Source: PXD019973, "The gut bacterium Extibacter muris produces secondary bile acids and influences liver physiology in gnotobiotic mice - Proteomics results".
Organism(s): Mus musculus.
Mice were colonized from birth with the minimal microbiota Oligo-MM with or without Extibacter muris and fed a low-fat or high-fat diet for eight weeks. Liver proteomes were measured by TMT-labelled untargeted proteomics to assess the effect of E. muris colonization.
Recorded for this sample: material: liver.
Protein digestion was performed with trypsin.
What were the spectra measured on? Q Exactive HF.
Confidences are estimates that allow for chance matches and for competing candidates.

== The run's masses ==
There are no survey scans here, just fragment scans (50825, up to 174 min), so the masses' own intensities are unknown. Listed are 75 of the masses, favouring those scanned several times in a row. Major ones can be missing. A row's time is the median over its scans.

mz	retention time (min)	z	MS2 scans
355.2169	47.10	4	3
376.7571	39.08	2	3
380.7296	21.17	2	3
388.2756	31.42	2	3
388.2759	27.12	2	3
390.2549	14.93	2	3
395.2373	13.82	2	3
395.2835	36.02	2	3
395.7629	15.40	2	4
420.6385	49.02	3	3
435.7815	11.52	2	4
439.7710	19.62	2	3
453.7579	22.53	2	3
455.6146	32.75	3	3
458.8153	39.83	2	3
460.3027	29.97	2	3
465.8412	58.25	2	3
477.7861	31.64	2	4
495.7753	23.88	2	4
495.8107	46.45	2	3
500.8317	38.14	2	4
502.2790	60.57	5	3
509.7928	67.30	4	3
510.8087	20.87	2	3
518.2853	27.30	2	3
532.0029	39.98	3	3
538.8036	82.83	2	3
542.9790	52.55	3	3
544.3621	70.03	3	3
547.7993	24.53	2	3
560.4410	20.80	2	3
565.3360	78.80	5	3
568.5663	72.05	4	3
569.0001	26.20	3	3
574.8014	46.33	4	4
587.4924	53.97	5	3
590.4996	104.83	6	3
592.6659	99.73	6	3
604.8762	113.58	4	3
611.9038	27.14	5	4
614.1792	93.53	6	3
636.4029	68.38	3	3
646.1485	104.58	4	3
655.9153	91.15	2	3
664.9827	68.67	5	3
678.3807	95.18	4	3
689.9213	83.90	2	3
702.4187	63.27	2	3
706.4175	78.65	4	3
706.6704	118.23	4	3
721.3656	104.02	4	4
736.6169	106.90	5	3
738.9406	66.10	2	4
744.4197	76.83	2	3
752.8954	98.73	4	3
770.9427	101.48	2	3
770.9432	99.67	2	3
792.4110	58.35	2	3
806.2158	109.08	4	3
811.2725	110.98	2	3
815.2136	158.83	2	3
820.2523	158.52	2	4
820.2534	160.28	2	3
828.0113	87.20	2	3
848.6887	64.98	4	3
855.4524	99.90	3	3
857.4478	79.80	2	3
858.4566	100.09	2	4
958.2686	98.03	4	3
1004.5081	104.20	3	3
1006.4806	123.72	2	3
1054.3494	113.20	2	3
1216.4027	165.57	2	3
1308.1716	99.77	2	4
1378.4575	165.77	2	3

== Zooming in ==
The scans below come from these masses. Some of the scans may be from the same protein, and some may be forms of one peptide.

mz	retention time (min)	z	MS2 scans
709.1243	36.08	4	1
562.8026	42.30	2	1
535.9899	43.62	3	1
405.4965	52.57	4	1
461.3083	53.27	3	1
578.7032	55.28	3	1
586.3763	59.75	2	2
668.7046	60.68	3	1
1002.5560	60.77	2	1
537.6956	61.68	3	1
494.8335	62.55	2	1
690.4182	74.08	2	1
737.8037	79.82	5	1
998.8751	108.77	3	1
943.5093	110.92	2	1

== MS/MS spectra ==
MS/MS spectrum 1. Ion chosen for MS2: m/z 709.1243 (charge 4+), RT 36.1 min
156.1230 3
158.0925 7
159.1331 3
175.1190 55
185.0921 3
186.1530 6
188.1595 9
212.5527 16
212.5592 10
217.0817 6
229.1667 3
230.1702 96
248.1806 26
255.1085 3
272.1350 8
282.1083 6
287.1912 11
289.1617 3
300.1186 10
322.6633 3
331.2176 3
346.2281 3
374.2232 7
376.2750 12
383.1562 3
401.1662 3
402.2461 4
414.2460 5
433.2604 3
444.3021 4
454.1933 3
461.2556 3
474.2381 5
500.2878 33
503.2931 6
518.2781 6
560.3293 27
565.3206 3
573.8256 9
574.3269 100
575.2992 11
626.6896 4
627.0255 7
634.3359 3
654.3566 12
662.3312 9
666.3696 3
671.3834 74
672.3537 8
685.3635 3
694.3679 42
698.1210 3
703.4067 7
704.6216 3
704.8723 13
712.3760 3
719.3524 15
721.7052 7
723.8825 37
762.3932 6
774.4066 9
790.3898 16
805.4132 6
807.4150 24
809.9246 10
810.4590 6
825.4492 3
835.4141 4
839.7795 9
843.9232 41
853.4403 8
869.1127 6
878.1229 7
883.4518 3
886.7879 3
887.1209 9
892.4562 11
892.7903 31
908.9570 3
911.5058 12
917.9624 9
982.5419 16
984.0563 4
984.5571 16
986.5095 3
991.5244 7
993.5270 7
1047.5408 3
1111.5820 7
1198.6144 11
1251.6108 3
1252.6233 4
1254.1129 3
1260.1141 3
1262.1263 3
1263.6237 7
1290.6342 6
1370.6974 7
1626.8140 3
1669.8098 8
Candidates, best first: {"[+229.1629]-GSSGGSGAK[+229.1629]PSDTASEATRPATLNR": 0.99}
Assignments: 175.1190 y1 | 289.1617 y2 | 402.2461 y3 | 503.2931 y4 | 574.3269 y5 | 671.3834 y6 | 414.2460 y7++ | 500.2878 y9++ | 694.3679 y13++ | 843.9232 y16++ | 287.1912 b1 | 374.2232 b2 | 461.2556 b3 | 518.2781 b4 | 575.2992 b5 | 662.3312 b6 | 719.3524 b7 | 790.3898 b8 | 666.3696 b11++ | 723.8825 b12++ | 774.4066 b13++ | 809.9246 b14++ | 853.4403 b15++ | 917.9624 b16++ | 721.7052 b19+++ | 887.1209 b24+++ | 158.0925 y1-NH3 | 272.1350 y2-NH3 | 654.3566 y6-NH3 | 810.4590 y7-NH3 | 911.5058 y8-NH3 | 982.5419 y9-NH3 | 1111.5820 y10-NH3 | 1198.6144 y11-NH3 | 1370.6974 y13-NH3 | 685.3635 y13-H2O++ | 1669.8098 y16-NH3 | 835.4141 y16-NH3++ | 565.3206 b9-H2O++ | 908.9570 b16-H2O++ | 346.2281 a2 | 433.2604 a3 | 634.3359 a6 | 762.3932 a8 | 704.6216 precursor-H2O++++ | 704.8723 precursor-NH3++++ | 185.0921 internal-PS | 217.0817 internal-DT | 282.1083 internal-PSD-H2O | 300.1186 internal-PSD | 401.1662 internal-PSDT | 230.1702 cleaved tag

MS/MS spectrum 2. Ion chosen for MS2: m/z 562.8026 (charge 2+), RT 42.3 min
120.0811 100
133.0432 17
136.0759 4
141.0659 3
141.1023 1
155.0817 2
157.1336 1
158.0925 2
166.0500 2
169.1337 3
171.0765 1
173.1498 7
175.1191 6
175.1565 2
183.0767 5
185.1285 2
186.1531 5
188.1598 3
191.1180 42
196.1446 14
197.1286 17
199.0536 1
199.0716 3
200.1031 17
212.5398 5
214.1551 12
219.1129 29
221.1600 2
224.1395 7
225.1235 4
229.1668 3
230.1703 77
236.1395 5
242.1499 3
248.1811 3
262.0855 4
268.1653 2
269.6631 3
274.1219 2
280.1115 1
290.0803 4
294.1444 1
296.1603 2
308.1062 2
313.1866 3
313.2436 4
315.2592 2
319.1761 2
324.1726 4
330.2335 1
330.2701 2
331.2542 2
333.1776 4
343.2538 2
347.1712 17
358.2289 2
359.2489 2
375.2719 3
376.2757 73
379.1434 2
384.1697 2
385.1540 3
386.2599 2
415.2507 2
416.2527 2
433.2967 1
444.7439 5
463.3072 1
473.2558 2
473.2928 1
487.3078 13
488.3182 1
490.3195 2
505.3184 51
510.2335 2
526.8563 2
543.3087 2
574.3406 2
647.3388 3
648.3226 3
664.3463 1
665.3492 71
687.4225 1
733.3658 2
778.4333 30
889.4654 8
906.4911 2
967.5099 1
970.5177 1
Candidates, best first: {"FAQLC[+57.0215]EK[+229.1629]": 0.98}
Assignments: 376.2757 y1 | 505.3184 y2 | 665.3492 y3 | 778.4333 y4 | 906.4911 y5 | 219.1129 b2 | 347.1712 b3 | 359.2489 y1-NH3 | 487.3078 y2-H2O | 647.3388 y3-H2O | 648.3226 y3-NH3 | 889.4654 y5-NH3 | 444.7439 y5-H2O++ | 191.1180 a2 | 319.1761 a3 | 200.1031 internal-AQ | 214.1551 internal-QL-CO | 242.1499 internal-QL | 262.0855 internal-C[+57.0215]E-CO | 274.1219 internal-LC[+57.0215] | 290.0803 internal-C[+57.0215]E | 313.1866 internal-AQL | 120.0811 F immonium | 133.0432 C(cam) immonium | 230.1703 cleaved tag

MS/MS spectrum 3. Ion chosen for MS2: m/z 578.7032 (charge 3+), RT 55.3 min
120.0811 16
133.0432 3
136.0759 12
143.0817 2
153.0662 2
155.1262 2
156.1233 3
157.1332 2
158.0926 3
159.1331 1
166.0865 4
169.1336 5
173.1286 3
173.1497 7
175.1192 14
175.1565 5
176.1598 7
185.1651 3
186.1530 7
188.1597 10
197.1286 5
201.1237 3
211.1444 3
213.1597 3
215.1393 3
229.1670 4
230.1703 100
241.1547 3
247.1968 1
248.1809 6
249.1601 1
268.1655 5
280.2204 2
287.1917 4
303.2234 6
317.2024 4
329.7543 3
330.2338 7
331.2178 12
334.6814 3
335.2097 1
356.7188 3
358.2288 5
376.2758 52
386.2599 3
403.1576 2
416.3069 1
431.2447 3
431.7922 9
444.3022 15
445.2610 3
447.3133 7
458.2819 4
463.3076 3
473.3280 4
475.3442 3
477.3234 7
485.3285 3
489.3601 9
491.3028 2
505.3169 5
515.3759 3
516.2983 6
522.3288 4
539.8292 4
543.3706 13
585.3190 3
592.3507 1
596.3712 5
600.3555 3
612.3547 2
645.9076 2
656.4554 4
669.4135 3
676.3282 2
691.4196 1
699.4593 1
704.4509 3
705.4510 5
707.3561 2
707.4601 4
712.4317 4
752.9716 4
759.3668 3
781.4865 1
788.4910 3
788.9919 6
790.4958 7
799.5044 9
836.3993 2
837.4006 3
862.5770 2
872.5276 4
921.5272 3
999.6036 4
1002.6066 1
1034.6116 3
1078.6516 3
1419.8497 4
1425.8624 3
Candidates, best first: {"[+229.1629]-TLVITDK[+229.1629]EK[+229.1629]": 0.99}
Assignments: 376.2758 y1 | 505.3169 y2 | 862.5770 y3 | 431.7922 y3++ | 1078.6516 y5 | 539.8292 y5++ | 596.3712 y6++ | 645.9076 y7++ | 331.2178 b1 | 444.3022 b2 | 543.3706 b3 | 656.4554 b4 | 872.5276 b6 | 303.2234 a1 | 416.3069 a2 | 515.3759 a3 | 230.1703 cleaved tag

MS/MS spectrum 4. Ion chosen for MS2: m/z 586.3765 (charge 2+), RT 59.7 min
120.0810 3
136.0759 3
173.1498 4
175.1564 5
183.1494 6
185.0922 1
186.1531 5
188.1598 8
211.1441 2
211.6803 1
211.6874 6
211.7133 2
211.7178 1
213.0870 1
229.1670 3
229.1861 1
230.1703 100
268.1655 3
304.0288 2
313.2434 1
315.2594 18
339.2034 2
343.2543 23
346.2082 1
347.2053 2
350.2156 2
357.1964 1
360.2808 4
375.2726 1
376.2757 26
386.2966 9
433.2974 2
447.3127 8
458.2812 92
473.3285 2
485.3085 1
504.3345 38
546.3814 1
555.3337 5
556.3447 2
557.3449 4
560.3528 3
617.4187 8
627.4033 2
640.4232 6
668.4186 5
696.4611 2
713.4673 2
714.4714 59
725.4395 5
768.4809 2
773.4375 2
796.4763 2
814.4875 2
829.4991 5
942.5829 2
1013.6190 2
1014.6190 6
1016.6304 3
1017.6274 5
Candidates, best first: {"[+229.1629]-LDPIGAK[+229.1629]": 0.99}
Assignments: 376.2757 y1 | 447.3127 y2 | 504.3345 y3 | 617.4187 y4 | 714.4714 y5 | 829.4991 y6 | 343.2543 b1 | 458.2812 b2 | 555.3337 b3 | 668.4186 b4 | 725.4395 b5 | 796.4763 b6 | 315.2594 a1 | 640.4232 a4 | 768.4809 a6 | 183.1494 internal-PI-CO | 185.0922 internal-DP-CO | 211.1441 internal-PI | 213.0870 internal-DP | 268.1655 internal-PIG | 339.2034 internal-PIGA | 230.1703 cleaved tag

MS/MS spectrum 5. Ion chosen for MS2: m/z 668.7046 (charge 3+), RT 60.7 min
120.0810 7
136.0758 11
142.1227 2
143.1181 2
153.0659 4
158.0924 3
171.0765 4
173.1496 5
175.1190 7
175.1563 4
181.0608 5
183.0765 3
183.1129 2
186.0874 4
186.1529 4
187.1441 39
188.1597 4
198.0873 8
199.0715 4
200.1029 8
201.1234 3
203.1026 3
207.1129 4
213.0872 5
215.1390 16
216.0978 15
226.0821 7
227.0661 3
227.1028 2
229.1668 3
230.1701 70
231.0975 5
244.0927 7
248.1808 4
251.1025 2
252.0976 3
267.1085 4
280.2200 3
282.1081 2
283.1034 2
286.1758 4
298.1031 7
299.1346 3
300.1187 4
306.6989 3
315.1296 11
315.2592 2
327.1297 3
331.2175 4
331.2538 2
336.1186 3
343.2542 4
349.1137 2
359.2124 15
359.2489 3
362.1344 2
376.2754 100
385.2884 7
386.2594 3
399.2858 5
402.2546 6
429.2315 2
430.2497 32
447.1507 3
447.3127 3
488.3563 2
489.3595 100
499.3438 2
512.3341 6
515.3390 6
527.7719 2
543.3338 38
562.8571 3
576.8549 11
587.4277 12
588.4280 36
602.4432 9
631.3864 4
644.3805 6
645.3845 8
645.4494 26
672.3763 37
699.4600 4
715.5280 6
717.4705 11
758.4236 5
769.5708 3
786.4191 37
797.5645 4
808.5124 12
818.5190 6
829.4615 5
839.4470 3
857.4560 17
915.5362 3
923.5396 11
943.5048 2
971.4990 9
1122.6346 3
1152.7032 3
Candidates, best first: {"[+229.1629]-EALENANTNTEVLK[+229.1629]": 0.99}
Assignments: 376.2754 y1 | 489.3595 y2 | 588.4280 y3 | 717.4705 y4 | 818.5190 y5 | 359.2124 b1 | 430.2497 b2 | 543.3338 b3 | 672.3763 b4 | 786.4191 b5 | 857.4560 b6 | 971.4990 b7 | 359.2489 y1-NH3 | 699.4600 y4-H2O | 915.5362 y6-NH3 | 839.4470 b6-H2O | 331.2175 a1 | 402.2546 a2 | 515.3390 a3 | 644.3805 a4 | 758.4236 a5 | 829.4615 a6 | 943.5048 a7 | 158.0924 internal-NA-CO | 186.0874 internal-NA | 198.0873 internal-NT-H2O | 203.1026 internal-TE-CO | 213.0872 internal-TE-H2O | 216.0978 internal-NT | 226.0821 internal-EN-H2O | 231.0975 internal-TE | 244.0927 internal-EN | 315.1296 internal-ENA | 230.1701 cleaved tag

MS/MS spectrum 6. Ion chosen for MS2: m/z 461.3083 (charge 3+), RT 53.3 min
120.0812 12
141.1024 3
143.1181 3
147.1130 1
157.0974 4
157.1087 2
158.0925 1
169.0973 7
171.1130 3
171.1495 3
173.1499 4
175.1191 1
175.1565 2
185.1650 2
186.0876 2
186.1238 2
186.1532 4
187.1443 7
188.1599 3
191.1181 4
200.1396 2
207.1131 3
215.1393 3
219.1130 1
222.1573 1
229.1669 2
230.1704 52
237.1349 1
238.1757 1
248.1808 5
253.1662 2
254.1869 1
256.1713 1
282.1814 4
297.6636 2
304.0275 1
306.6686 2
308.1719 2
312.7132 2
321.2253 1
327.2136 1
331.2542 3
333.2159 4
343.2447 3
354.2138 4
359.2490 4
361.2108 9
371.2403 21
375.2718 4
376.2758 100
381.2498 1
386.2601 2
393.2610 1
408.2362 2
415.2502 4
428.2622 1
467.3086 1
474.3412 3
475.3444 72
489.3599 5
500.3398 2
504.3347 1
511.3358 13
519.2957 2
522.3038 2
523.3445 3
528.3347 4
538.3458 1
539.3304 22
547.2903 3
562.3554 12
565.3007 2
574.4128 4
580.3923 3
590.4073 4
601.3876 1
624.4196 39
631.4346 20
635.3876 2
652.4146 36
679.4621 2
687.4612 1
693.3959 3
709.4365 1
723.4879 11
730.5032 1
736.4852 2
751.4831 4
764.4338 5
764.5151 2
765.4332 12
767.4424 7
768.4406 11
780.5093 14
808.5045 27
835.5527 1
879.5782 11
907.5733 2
Candidates, best first: {"TLRPALVGVVK[+229.1629]": 0.99}
Assignments: 376.2758 y1 | 475.3444 y2 | 238.1757 y2++ | 574.4128 y3 | 631.4346 y4 | 730.5032 y5 | 215.1393 b2 | 371.2403 b3 | 186.1238 b3++ | 539.3304 b5 | 652.4146 b6 | 751.4831 b7 | 808.5045 b8 | 907.5733 b9 | 359.2490 y1-NH3 | 354.2138 b3-NH3 | 522.3038 b5-NH3 | 635.3876 b6-NH3 | 187.1443 a2 | 343.2447 a3 | 511.3358 a5 | 624.4196 a6 | 723.4879 a7 | 780.5093 a8 | 879.5782 a9 | 141.1024 internal-PA-CO | 157.0974 internal-VG | 169.0973 internal-PA | 282.1814 internal-PAL | 381.2498 internal-PALV | 230.1704 cleaved tag

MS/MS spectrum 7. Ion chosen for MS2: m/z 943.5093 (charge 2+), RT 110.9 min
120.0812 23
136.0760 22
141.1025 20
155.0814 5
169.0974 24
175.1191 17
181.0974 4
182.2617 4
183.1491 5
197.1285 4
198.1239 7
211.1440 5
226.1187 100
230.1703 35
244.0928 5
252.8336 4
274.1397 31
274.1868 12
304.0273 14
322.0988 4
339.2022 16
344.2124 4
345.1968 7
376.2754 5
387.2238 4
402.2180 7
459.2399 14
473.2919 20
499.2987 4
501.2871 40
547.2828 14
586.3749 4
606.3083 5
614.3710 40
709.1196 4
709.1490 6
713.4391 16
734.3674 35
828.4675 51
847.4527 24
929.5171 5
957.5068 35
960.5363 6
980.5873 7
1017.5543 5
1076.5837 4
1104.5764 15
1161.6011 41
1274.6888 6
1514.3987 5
Candidates, best first: {"[+229.1629]-DGVLVDEFGLPQIPAS": 0.99}
Assignments: 274.1397 y3 | 387.2238 y4 | 929.5171 y9 | 345.1968 b1 | 402.2180 b2 | 501.2871 b3 | 614.3710 b4 | 713.4391 b5 | 828.4675 b6 | 957.5068 b7 | 1104.5764 b8 | 1161.6011 b9 | 1274.6888 b10 | 473.2919 a3 | 586.3749 a4 | 1076.5837 a8 | 141.1025 internal-PA-CO | 169.0974 internal-PA | 183.1491 internal-LP-CO | 198.1239 internal-PQ-CO | 211.1440 internal-LP | 226.1187 internal-PQ | 339.2022 internal-LPQ | 120.0812 F immonium | 230.1703 cleaved tag

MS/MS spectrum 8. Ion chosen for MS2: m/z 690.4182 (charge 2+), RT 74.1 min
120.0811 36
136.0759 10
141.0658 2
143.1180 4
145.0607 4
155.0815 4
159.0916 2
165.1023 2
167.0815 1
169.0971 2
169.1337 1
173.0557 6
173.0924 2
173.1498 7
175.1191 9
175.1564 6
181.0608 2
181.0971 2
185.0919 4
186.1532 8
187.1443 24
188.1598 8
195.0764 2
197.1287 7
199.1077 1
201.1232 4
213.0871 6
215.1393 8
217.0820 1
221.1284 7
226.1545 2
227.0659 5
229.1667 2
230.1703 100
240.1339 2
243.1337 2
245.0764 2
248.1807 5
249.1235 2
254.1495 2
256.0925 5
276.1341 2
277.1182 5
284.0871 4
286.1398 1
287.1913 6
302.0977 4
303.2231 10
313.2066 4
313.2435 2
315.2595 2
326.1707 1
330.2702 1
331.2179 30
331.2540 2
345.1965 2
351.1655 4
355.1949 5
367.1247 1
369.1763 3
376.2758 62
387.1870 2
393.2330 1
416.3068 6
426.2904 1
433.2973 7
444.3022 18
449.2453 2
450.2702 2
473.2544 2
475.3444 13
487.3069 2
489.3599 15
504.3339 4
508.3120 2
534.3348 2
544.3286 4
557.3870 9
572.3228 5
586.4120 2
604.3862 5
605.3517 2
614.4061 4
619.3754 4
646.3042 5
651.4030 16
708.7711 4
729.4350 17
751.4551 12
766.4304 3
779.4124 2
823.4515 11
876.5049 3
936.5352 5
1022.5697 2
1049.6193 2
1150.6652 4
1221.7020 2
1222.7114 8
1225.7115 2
Candidates, best first: {"[+229.1629]-TILGDFQK[+229.1629]": 0.99}
Assignments: 376.2758 y1 | 504.3339 y2 | 651.4030 y3 | 766.4304 y4 | 823.4515 y5 | 936.5352 y6 | 1049.6193 y7 | 331.2179 b1 | 444.3022 b2 | 557.3870 b3 | 614.4061 b4 | 729.4350 b5 | 876.5049 b6 | 487.3069 y2-NH3 | 426.2904 b2-H2O | 303.2231 a1 | 416.3068 a2 | 586.4120 a4 | 286.1398 internal-LGD | 120.0811 F immonium | 230.1703 cleaved tag

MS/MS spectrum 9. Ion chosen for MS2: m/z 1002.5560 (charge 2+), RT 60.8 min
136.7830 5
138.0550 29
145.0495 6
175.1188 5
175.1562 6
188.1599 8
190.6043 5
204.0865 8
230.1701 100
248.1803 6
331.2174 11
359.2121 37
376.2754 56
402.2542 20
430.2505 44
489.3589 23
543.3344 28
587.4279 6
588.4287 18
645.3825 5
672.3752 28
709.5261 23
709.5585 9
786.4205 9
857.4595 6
The same neutral mass as scan 5, in a different charge state and at about the same time. The peaks in common include that scan's b2, b3, b4, b5, b6, y1, y2 and y3.
Candidates, best first: {"[+229.1629]-EALENANTNTEVLK[+229.1629]": 0.99}
Assignments: 376.2754 y1 | 489.3589 y2 | 588.4287 y3 | 359.2121 b1 | 430.2505 b2 | 543.3344 b3 | 672.3752 b4 | 786.4205 b5 | 857.4595 b6 | 331.2174 a1 | 402.2542 a2 | 230.1701 cleaved tag

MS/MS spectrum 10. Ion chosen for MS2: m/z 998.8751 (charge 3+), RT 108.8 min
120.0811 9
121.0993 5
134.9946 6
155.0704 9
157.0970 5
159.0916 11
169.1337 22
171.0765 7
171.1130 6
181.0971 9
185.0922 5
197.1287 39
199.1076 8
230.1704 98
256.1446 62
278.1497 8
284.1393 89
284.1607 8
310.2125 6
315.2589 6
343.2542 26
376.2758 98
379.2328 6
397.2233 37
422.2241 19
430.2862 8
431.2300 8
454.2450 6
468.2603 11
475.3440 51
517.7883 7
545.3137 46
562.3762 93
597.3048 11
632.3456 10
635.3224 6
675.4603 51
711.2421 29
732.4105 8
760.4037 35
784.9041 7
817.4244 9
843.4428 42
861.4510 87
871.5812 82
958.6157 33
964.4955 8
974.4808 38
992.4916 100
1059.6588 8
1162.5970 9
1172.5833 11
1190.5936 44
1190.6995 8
Candidates, best first: {"[+229.1629]-LSDSQTMPTPWLAEM[+15.9949]TSPVISVK[+229.1629] isolated at M+2": 0.55, "[+229.1629]-LSDSQTMPTP[+15.9949]WLAEMTSPVISVK[+229.1629] isolated at M+2": 0.35}
Assignments, assuming the first: 376.2758 y1 | 475.3440 y2 | 562.3762 y3 | 675.4603 y4 | 871.5812 y6 | 958.6157 y7 | 1059.6588 y8 | 343.2542 b1 | 430.2862 b2 | 545.3137 b3 | 632.3456 b4 | 760.4037 b5 | 861.4510 b6 | 992.4916 b7 | 1190.5936 b9 | 843.4428 b6-H2O | 974.4808 b7-H2O | 1172.5833 b9-H2O | 315.2589 a1 | 732.4105 a5 | 964.4955 a7 | 1162.5970 a9 | 157.0970 internal-SP-CO | 169.1337 internal-PV-CO | 171.1130 internal-PT-CO | 181.0971 internal-PT-H2O | 185.0922 internal-SP | 197.1287 internal-PV | 199.1076 internal-PT | 256.1446 internal-PW-CO | 284.1393 internal-PW | 284.1607 internal-SPV | 310.2125 internal-PVI | 397.2233 internal-PWL | 468.2603 internal-PWLA | 597.3048 internal-PWLAE | 159.0916 W immonium | 230.1704 cleaved tag

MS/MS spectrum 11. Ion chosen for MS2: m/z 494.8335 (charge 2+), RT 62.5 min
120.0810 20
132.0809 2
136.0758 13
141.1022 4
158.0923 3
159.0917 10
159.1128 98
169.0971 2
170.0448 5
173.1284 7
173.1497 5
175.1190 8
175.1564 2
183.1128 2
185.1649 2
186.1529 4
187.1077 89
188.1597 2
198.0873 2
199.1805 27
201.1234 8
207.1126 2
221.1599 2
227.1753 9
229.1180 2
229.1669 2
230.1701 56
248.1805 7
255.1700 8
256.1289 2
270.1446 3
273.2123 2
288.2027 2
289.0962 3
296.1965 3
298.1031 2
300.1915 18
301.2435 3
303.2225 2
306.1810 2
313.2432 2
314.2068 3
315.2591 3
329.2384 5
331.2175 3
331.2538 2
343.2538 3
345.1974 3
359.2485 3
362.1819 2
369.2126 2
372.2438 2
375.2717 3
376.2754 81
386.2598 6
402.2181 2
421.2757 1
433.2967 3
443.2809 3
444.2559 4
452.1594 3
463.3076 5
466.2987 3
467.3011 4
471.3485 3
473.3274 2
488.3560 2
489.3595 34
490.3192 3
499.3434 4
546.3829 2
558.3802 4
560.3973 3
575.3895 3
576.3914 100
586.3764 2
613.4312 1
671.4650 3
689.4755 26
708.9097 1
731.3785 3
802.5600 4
Candidates, best first: {"SVIISIK[+229.1629]": 0.50, "SVLISLK[+229.1629]": 0.50}
Assignments, assuming the first: 376.2754 y1 | 489.3595 y2 | 576.3914 y3 | 689.4755 y4 | 802.5600 y5 | 187.1077 b2 | 300.1915 b3 | 359.2485 y1-NH3 | 471.3485 y2-H2O | 558.3802 y3-H2O | 671.4650 y4-H2O | 169.0971 b2-H2O | 159.1128 a2 | 173.1284 internal-IS-CO | 183.1128 internal-IS-H2O | 199.1805 internal-II-CO | 201.1234 internal-IS | 227.1753 internal-II | 296.1965 internal-IIS-H2O | 314.2068 internal-IIS | 230.1701 cleaved tag

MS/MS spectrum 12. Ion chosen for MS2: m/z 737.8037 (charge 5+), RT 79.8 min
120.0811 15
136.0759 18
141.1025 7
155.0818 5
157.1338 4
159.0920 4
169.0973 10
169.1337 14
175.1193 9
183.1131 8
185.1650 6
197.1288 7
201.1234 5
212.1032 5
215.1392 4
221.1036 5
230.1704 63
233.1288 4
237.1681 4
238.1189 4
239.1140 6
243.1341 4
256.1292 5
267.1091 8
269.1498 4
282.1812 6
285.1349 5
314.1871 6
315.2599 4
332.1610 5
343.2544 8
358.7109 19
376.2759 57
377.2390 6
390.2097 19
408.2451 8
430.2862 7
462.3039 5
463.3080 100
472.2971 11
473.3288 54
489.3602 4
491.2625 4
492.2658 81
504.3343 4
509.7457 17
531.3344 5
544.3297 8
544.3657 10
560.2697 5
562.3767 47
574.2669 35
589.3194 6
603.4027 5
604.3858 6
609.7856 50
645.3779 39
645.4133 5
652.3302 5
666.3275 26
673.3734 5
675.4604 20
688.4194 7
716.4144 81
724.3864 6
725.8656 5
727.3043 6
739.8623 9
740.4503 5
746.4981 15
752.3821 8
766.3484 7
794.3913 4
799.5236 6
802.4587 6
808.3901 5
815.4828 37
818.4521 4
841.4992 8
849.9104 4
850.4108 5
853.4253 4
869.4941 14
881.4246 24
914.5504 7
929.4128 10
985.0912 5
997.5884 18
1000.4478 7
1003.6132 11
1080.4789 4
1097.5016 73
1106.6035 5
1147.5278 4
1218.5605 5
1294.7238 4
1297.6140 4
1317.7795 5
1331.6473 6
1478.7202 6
Candidates, best first: {"[+229.1629]-FDPYEHEALFHTPVEGK[+229.1629]EPGTVALVSK[+229.1629]": 0.99}
Assignments: 376.2759 y1 | 463.3080 y2 | 562.3767 y3 | 675.4604 y4 | 746.4981 y5 | 985.0912 y15++ | 377.2390 b1 | 492.2658 b2 | 589.3194 b3 | 752.3821 b4 | 881.4246 b5 | 509.7457 b6++ | 1147.5278 b7 | 574.2669 b7++ | 1218.5605 b8 | 609.7856 b8++ | 1331.6473 b9 | 666.3275 b9++ | 1478.7202 b10 | 739.8623 b10++ | 808.3901 b11++ | 544.3657 y3-H2O | 849.9104 b12-H2O++ | 724.3864 a4 | 853.4253 a5 | 155.0818 internal-PG | 169.1337 internal-PV-CO | 183.1131 internal-TV-H2O | 197.1288 internal-PV | 201.1234 internal-TV | 221.1036 internal-HT-H2O | 238.1189 internal-PGT-H2O | 239.1140 internal-HT | 256.1292 internal-PGT | 267.1091 internal-EH | 285.1349 internal-FH | 544.3297 internal-EGK[+229.1629] | 673.3734 internal-EGK[+229.1629]E | 727.3043 internal-PYEHEA | 740.4503 internal-PVEGK[+229.1629] | 869.4941 internal-PVEGK[+229.1629]E | 120.0811 F immonium | 136.0759 Y immonium | 230.1704 cleaved tag | 850.4108 b12-H2O++ iso1
Apparently also in the isolation window: [+229.1629]-TVTNAVVTVPAYFNDSQR, 3+, precursor 737.73. Ions: 175.1193 y1 | 390.2097 y3 | 430.2862 b2 | 531.3344 b3 | 645.3779 b4 | 716.4144 b5 | 766.3484 y6 | 815.4828 b6 | 914.5504 b7 | 929.4128 y7 | 1000.4478 y8 | 1097.5016 y9 | 1297.6140 y11

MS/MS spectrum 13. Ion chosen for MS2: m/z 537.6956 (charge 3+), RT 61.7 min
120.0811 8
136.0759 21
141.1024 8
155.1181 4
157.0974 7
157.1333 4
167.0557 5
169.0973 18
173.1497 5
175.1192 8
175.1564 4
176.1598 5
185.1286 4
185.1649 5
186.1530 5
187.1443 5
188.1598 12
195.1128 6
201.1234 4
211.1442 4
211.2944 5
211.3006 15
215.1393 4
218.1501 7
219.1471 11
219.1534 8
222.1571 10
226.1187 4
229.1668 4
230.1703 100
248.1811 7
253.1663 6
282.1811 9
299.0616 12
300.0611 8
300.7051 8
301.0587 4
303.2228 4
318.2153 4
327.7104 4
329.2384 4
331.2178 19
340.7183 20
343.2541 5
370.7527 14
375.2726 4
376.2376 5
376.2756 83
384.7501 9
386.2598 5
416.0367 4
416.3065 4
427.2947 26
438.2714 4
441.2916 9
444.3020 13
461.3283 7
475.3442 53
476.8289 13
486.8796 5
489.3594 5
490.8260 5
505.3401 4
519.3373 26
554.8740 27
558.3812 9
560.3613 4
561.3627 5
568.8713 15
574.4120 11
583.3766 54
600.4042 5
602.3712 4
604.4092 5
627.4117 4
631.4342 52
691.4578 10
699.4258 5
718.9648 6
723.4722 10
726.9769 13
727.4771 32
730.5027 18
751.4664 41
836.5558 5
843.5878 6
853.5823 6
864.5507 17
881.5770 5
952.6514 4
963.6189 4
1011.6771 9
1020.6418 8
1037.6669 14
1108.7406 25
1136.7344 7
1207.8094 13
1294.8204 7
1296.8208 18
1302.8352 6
Compared with scan 6, the neutral mass is about 229.16 Da heavier. The peaks in common include that scan's y1, y2, y3, y4 and y5. Moved by the same mass, divided by the ion's charge: scan 6's b2 to 444.3020, b3 to 600.4042, b3++ to 300.7051, b6 to 881.5770, b8 to 1037.6669.
Candidates, best first: {"[+229.1629]-TLRPALVGVVK[+229.1629]": 0.99}
Assignments: 376.2756 y1 | 475.3442 y2 | 574.4120 y3 | 631.4342 y4 | 730.5027 y5 | 843.5878 y6 | 1011.6771 y8 | 331.2178 b1 | 444.3020 b2 | 600.4042 b3 | 300.7051 b3++ | 384.7501 b5++ | 881.5770 b6 | 441.2916 b6++ | 490.8260 b7++ | 1037.6669 b8 | 519.3373 b8++ | 1136.7344 b9 | 568.8713 b9++ | 583.3766 b3-NH3 | 340.7183 b4-NH3++ | 751.4664 b5-NH3 | 376.2376 b5-NH3++ | 864.5507 b6-NH3 | 963.6189 b7-NH3 | 1020.6418 b8-NH3 | 560.3613 b9-NH3++ | 303.2228 a1 | 416.3065 a2 | 853.5823 a6 | 1108.7406 a9 | 141.1024 internal-PA-CO | 157.0974 internal-VG | 157.1333 internal-AL-CO | 169.0973 internal-PA | 185.1286 internal-AL | 282.1811 internal-PAL | 438.2714 internal-PALVG | 230.1703 cleaved tag

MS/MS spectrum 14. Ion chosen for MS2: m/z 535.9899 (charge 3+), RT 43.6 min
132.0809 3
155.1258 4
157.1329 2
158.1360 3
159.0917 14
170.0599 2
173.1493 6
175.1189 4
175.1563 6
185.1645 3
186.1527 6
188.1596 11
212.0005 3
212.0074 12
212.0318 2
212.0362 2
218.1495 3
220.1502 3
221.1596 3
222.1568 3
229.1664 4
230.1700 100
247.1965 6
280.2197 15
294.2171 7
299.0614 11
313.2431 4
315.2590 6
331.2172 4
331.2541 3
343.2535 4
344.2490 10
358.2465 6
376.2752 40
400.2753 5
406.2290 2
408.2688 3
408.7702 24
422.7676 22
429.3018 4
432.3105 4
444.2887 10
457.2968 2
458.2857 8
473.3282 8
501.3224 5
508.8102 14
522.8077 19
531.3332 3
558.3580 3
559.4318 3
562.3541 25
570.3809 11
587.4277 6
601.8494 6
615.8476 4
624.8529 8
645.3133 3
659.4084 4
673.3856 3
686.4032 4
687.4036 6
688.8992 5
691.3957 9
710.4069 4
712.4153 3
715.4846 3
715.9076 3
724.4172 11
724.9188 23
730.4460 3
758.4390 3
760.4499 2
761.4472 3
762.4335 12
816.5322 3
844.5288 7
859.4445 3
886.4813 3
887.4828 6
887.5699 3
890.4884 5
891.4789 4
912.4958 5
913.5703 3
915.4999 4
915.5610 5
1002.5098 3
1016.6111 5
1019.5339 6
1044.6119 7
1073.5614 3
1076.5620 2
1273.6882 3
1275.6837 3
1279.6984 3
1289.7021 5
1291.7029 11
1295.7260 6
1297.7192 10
Candidates, best first: {"[+229.1629]-K[+229.1629]QEAEWK[+229.1629]": 0.99}
Assignments: 376.2752 y1 | 562.3541 y2 | 691.3957 y3 | 762.4335 y4 | 891.4789 y5 | 1019.5339 y6 | 587.4277 b1 | 294.2171 b1++ | 715.4846 b2 | 358.2465 b2++ | 844.5288 b3 | 422.7676 b3++ | 915.5610 b4 | 458.2857 b4++ | 1044.6119 b5 | 522.8077 b5++ | 615.8476 b6++ | 673.3856 y3-H2O | 1002.5098 y6-NH3 | 559.4318 a1 | 816.5322 a3 | 887.5699 a4 | 1016.6111 a5 | 159.0917 W immonium | 230.1700 cleaved tag

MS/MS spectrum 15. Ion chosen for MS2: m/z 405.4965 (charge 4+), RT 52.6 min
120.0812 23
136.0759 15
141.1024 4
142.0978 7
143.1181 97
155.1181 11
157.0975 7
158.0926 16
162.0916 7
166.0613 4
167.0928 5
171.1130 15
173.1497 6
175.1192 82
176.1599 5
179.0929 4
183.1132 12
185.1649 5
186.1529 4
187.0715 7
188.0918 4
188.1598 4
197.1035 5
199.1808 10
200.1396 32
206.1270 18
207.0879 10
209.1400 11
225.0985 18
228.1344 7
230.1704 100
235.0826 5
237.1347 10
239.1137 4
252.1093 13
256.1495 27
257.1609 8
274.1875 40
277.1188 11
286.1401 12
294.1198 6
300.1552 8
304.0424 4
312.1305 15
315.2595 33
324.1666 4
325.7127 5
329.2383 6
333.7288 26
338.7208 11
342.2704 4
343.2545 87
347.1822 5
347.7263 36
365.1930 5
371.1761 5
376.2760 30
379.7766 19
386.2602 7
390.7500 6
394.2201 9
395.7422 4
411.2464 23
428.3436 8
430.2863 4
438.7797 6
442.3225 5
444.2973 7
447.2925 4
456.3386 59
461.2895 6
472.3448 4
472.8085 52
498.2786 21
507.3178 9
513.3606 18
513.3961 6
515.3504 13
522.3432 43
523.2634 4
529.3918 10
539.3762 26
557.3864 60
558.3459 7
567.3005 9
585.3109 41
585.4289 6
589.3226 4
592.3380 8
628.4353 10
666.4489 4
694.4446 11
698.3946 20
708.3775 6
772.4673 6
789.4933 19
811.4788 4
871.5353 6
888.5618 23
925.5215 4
Candidates, best first: {"[+229.1629]-LLTHNLLSSHVR": 0.99}
Assignments: 175.1192 y1 | 274.1875 y2 | 411.2464 y3 | 206.1270 y3++ | 498.2786 y4 | 585.3109 y5 | 698.3946 y6 | 811.4788 y7 | 925.5215 y8 | 343.2545 b1 | 456.3386 b2 | 557.3864 b3 | 694.4446 b4 | 347.7263 b4++ | 461.2895 b6++ | 158.0926 y1-NH3 | 257.1609 y2-NH3 | 394.2201 y3-NH3 | 567.3005 y5-H2O | 539.3762 b3-H2O | 338.7208 b4-H2O++ | 395.7422 b5-H2O++ | 315.2595 a1 | 428.3436 a2 | 529.3918 a3 | 666.4489 a4 | 197.1035 internal-SH-CO | 200.1396 internal-NL-CO | 207.0879 internal-SH-H2O | 209.1400 internal-HV-CO | 225.0985 internal-SH | 228.1344 internal-NL | 237.1347 internal-HV | 239.1137 internal-TH | 252.1093 internal-HN | 294.1198 internal-SSH-H2O | 312.1305 internal-SSH | 324.1666 internal-SHV | 365.1930 internal-HNL | 230.1704 cleaved tag

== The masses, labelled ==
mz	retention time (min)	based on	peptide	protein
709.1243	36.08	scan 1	[+229.1629]-GSSGGSGAK[+229.1629]PSDTASEATRPATLNR	Eif4g1
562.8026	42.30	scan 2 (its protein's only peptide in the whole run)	FAQLC[+57.0215]EK[+229.1629]	Mup1 (rests on one peptide)
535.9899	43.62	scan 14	[+229.1629]-K[+229.1629]QEAEWK[+229.1629]	Clta
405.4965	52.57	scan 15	[+229.1629]-LLTHNLLSSHVR	Trmt112
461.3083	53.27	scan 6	TLRPALVGVVK[+229.1629]	Grpel1
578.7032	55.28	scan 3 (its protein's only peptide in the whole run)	[+229.1629]-TLVITDK[+229.1629]EK[+229.1629]	Rpl38 (rests on one peptide)
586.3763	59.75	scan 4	[+229.1629]-LDPIGAK[+229.1629]	Grpel1
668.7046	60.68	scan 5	[+229.1629]-EALENANTNTEVLK[+229.1629]	Chmp4b
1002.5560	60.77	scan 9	[+229.1629]-EALENANTNTEVLK[+229.1629]	Chmp4b
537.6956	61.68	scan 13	[+229.1629]-TLRPALVGVVK[+229.1629]	Grpel1
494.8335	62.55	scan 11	SVIISIK[+229.1629] (I or L uncertain)	Clta (or a close relative)
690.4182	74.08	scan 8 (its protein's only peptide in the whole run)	[+229.1629]-TILGDFQK[+229.1629]	Syap1 (rests on one peptide)
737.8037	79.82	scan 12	[+229.1629]-FDPYEHEALFHTPVEGK[+229.1629]EPGTVALVSK[+229.1629]	Grpel1
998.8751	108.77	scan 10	[+229.1629]-LSDSQTMPTPWLAEM[+15.9949]TSPVISVK[+229.1629] isolated at M+2 (site uncertain)	Cxadr
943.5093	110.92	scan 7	[+229.1629]-DGVLVDEFGLPQIPAS	Chmp5

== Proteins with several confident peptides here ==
- Scans 4, 6, 12 and 13: 3 peptides of GrpE protein homolog 1, mitochondrial (Grpel1, Q99LP6). These scans cover residues 163-196 and 205-215 of its 217 residues.
- Scans 11 and 14: 2 peptides of Clathrin light chain A (Clta, O08585). These scans cover residues 129-135 and 223-229 of its 235 residues. 1 of the peptides could also come from a close relative.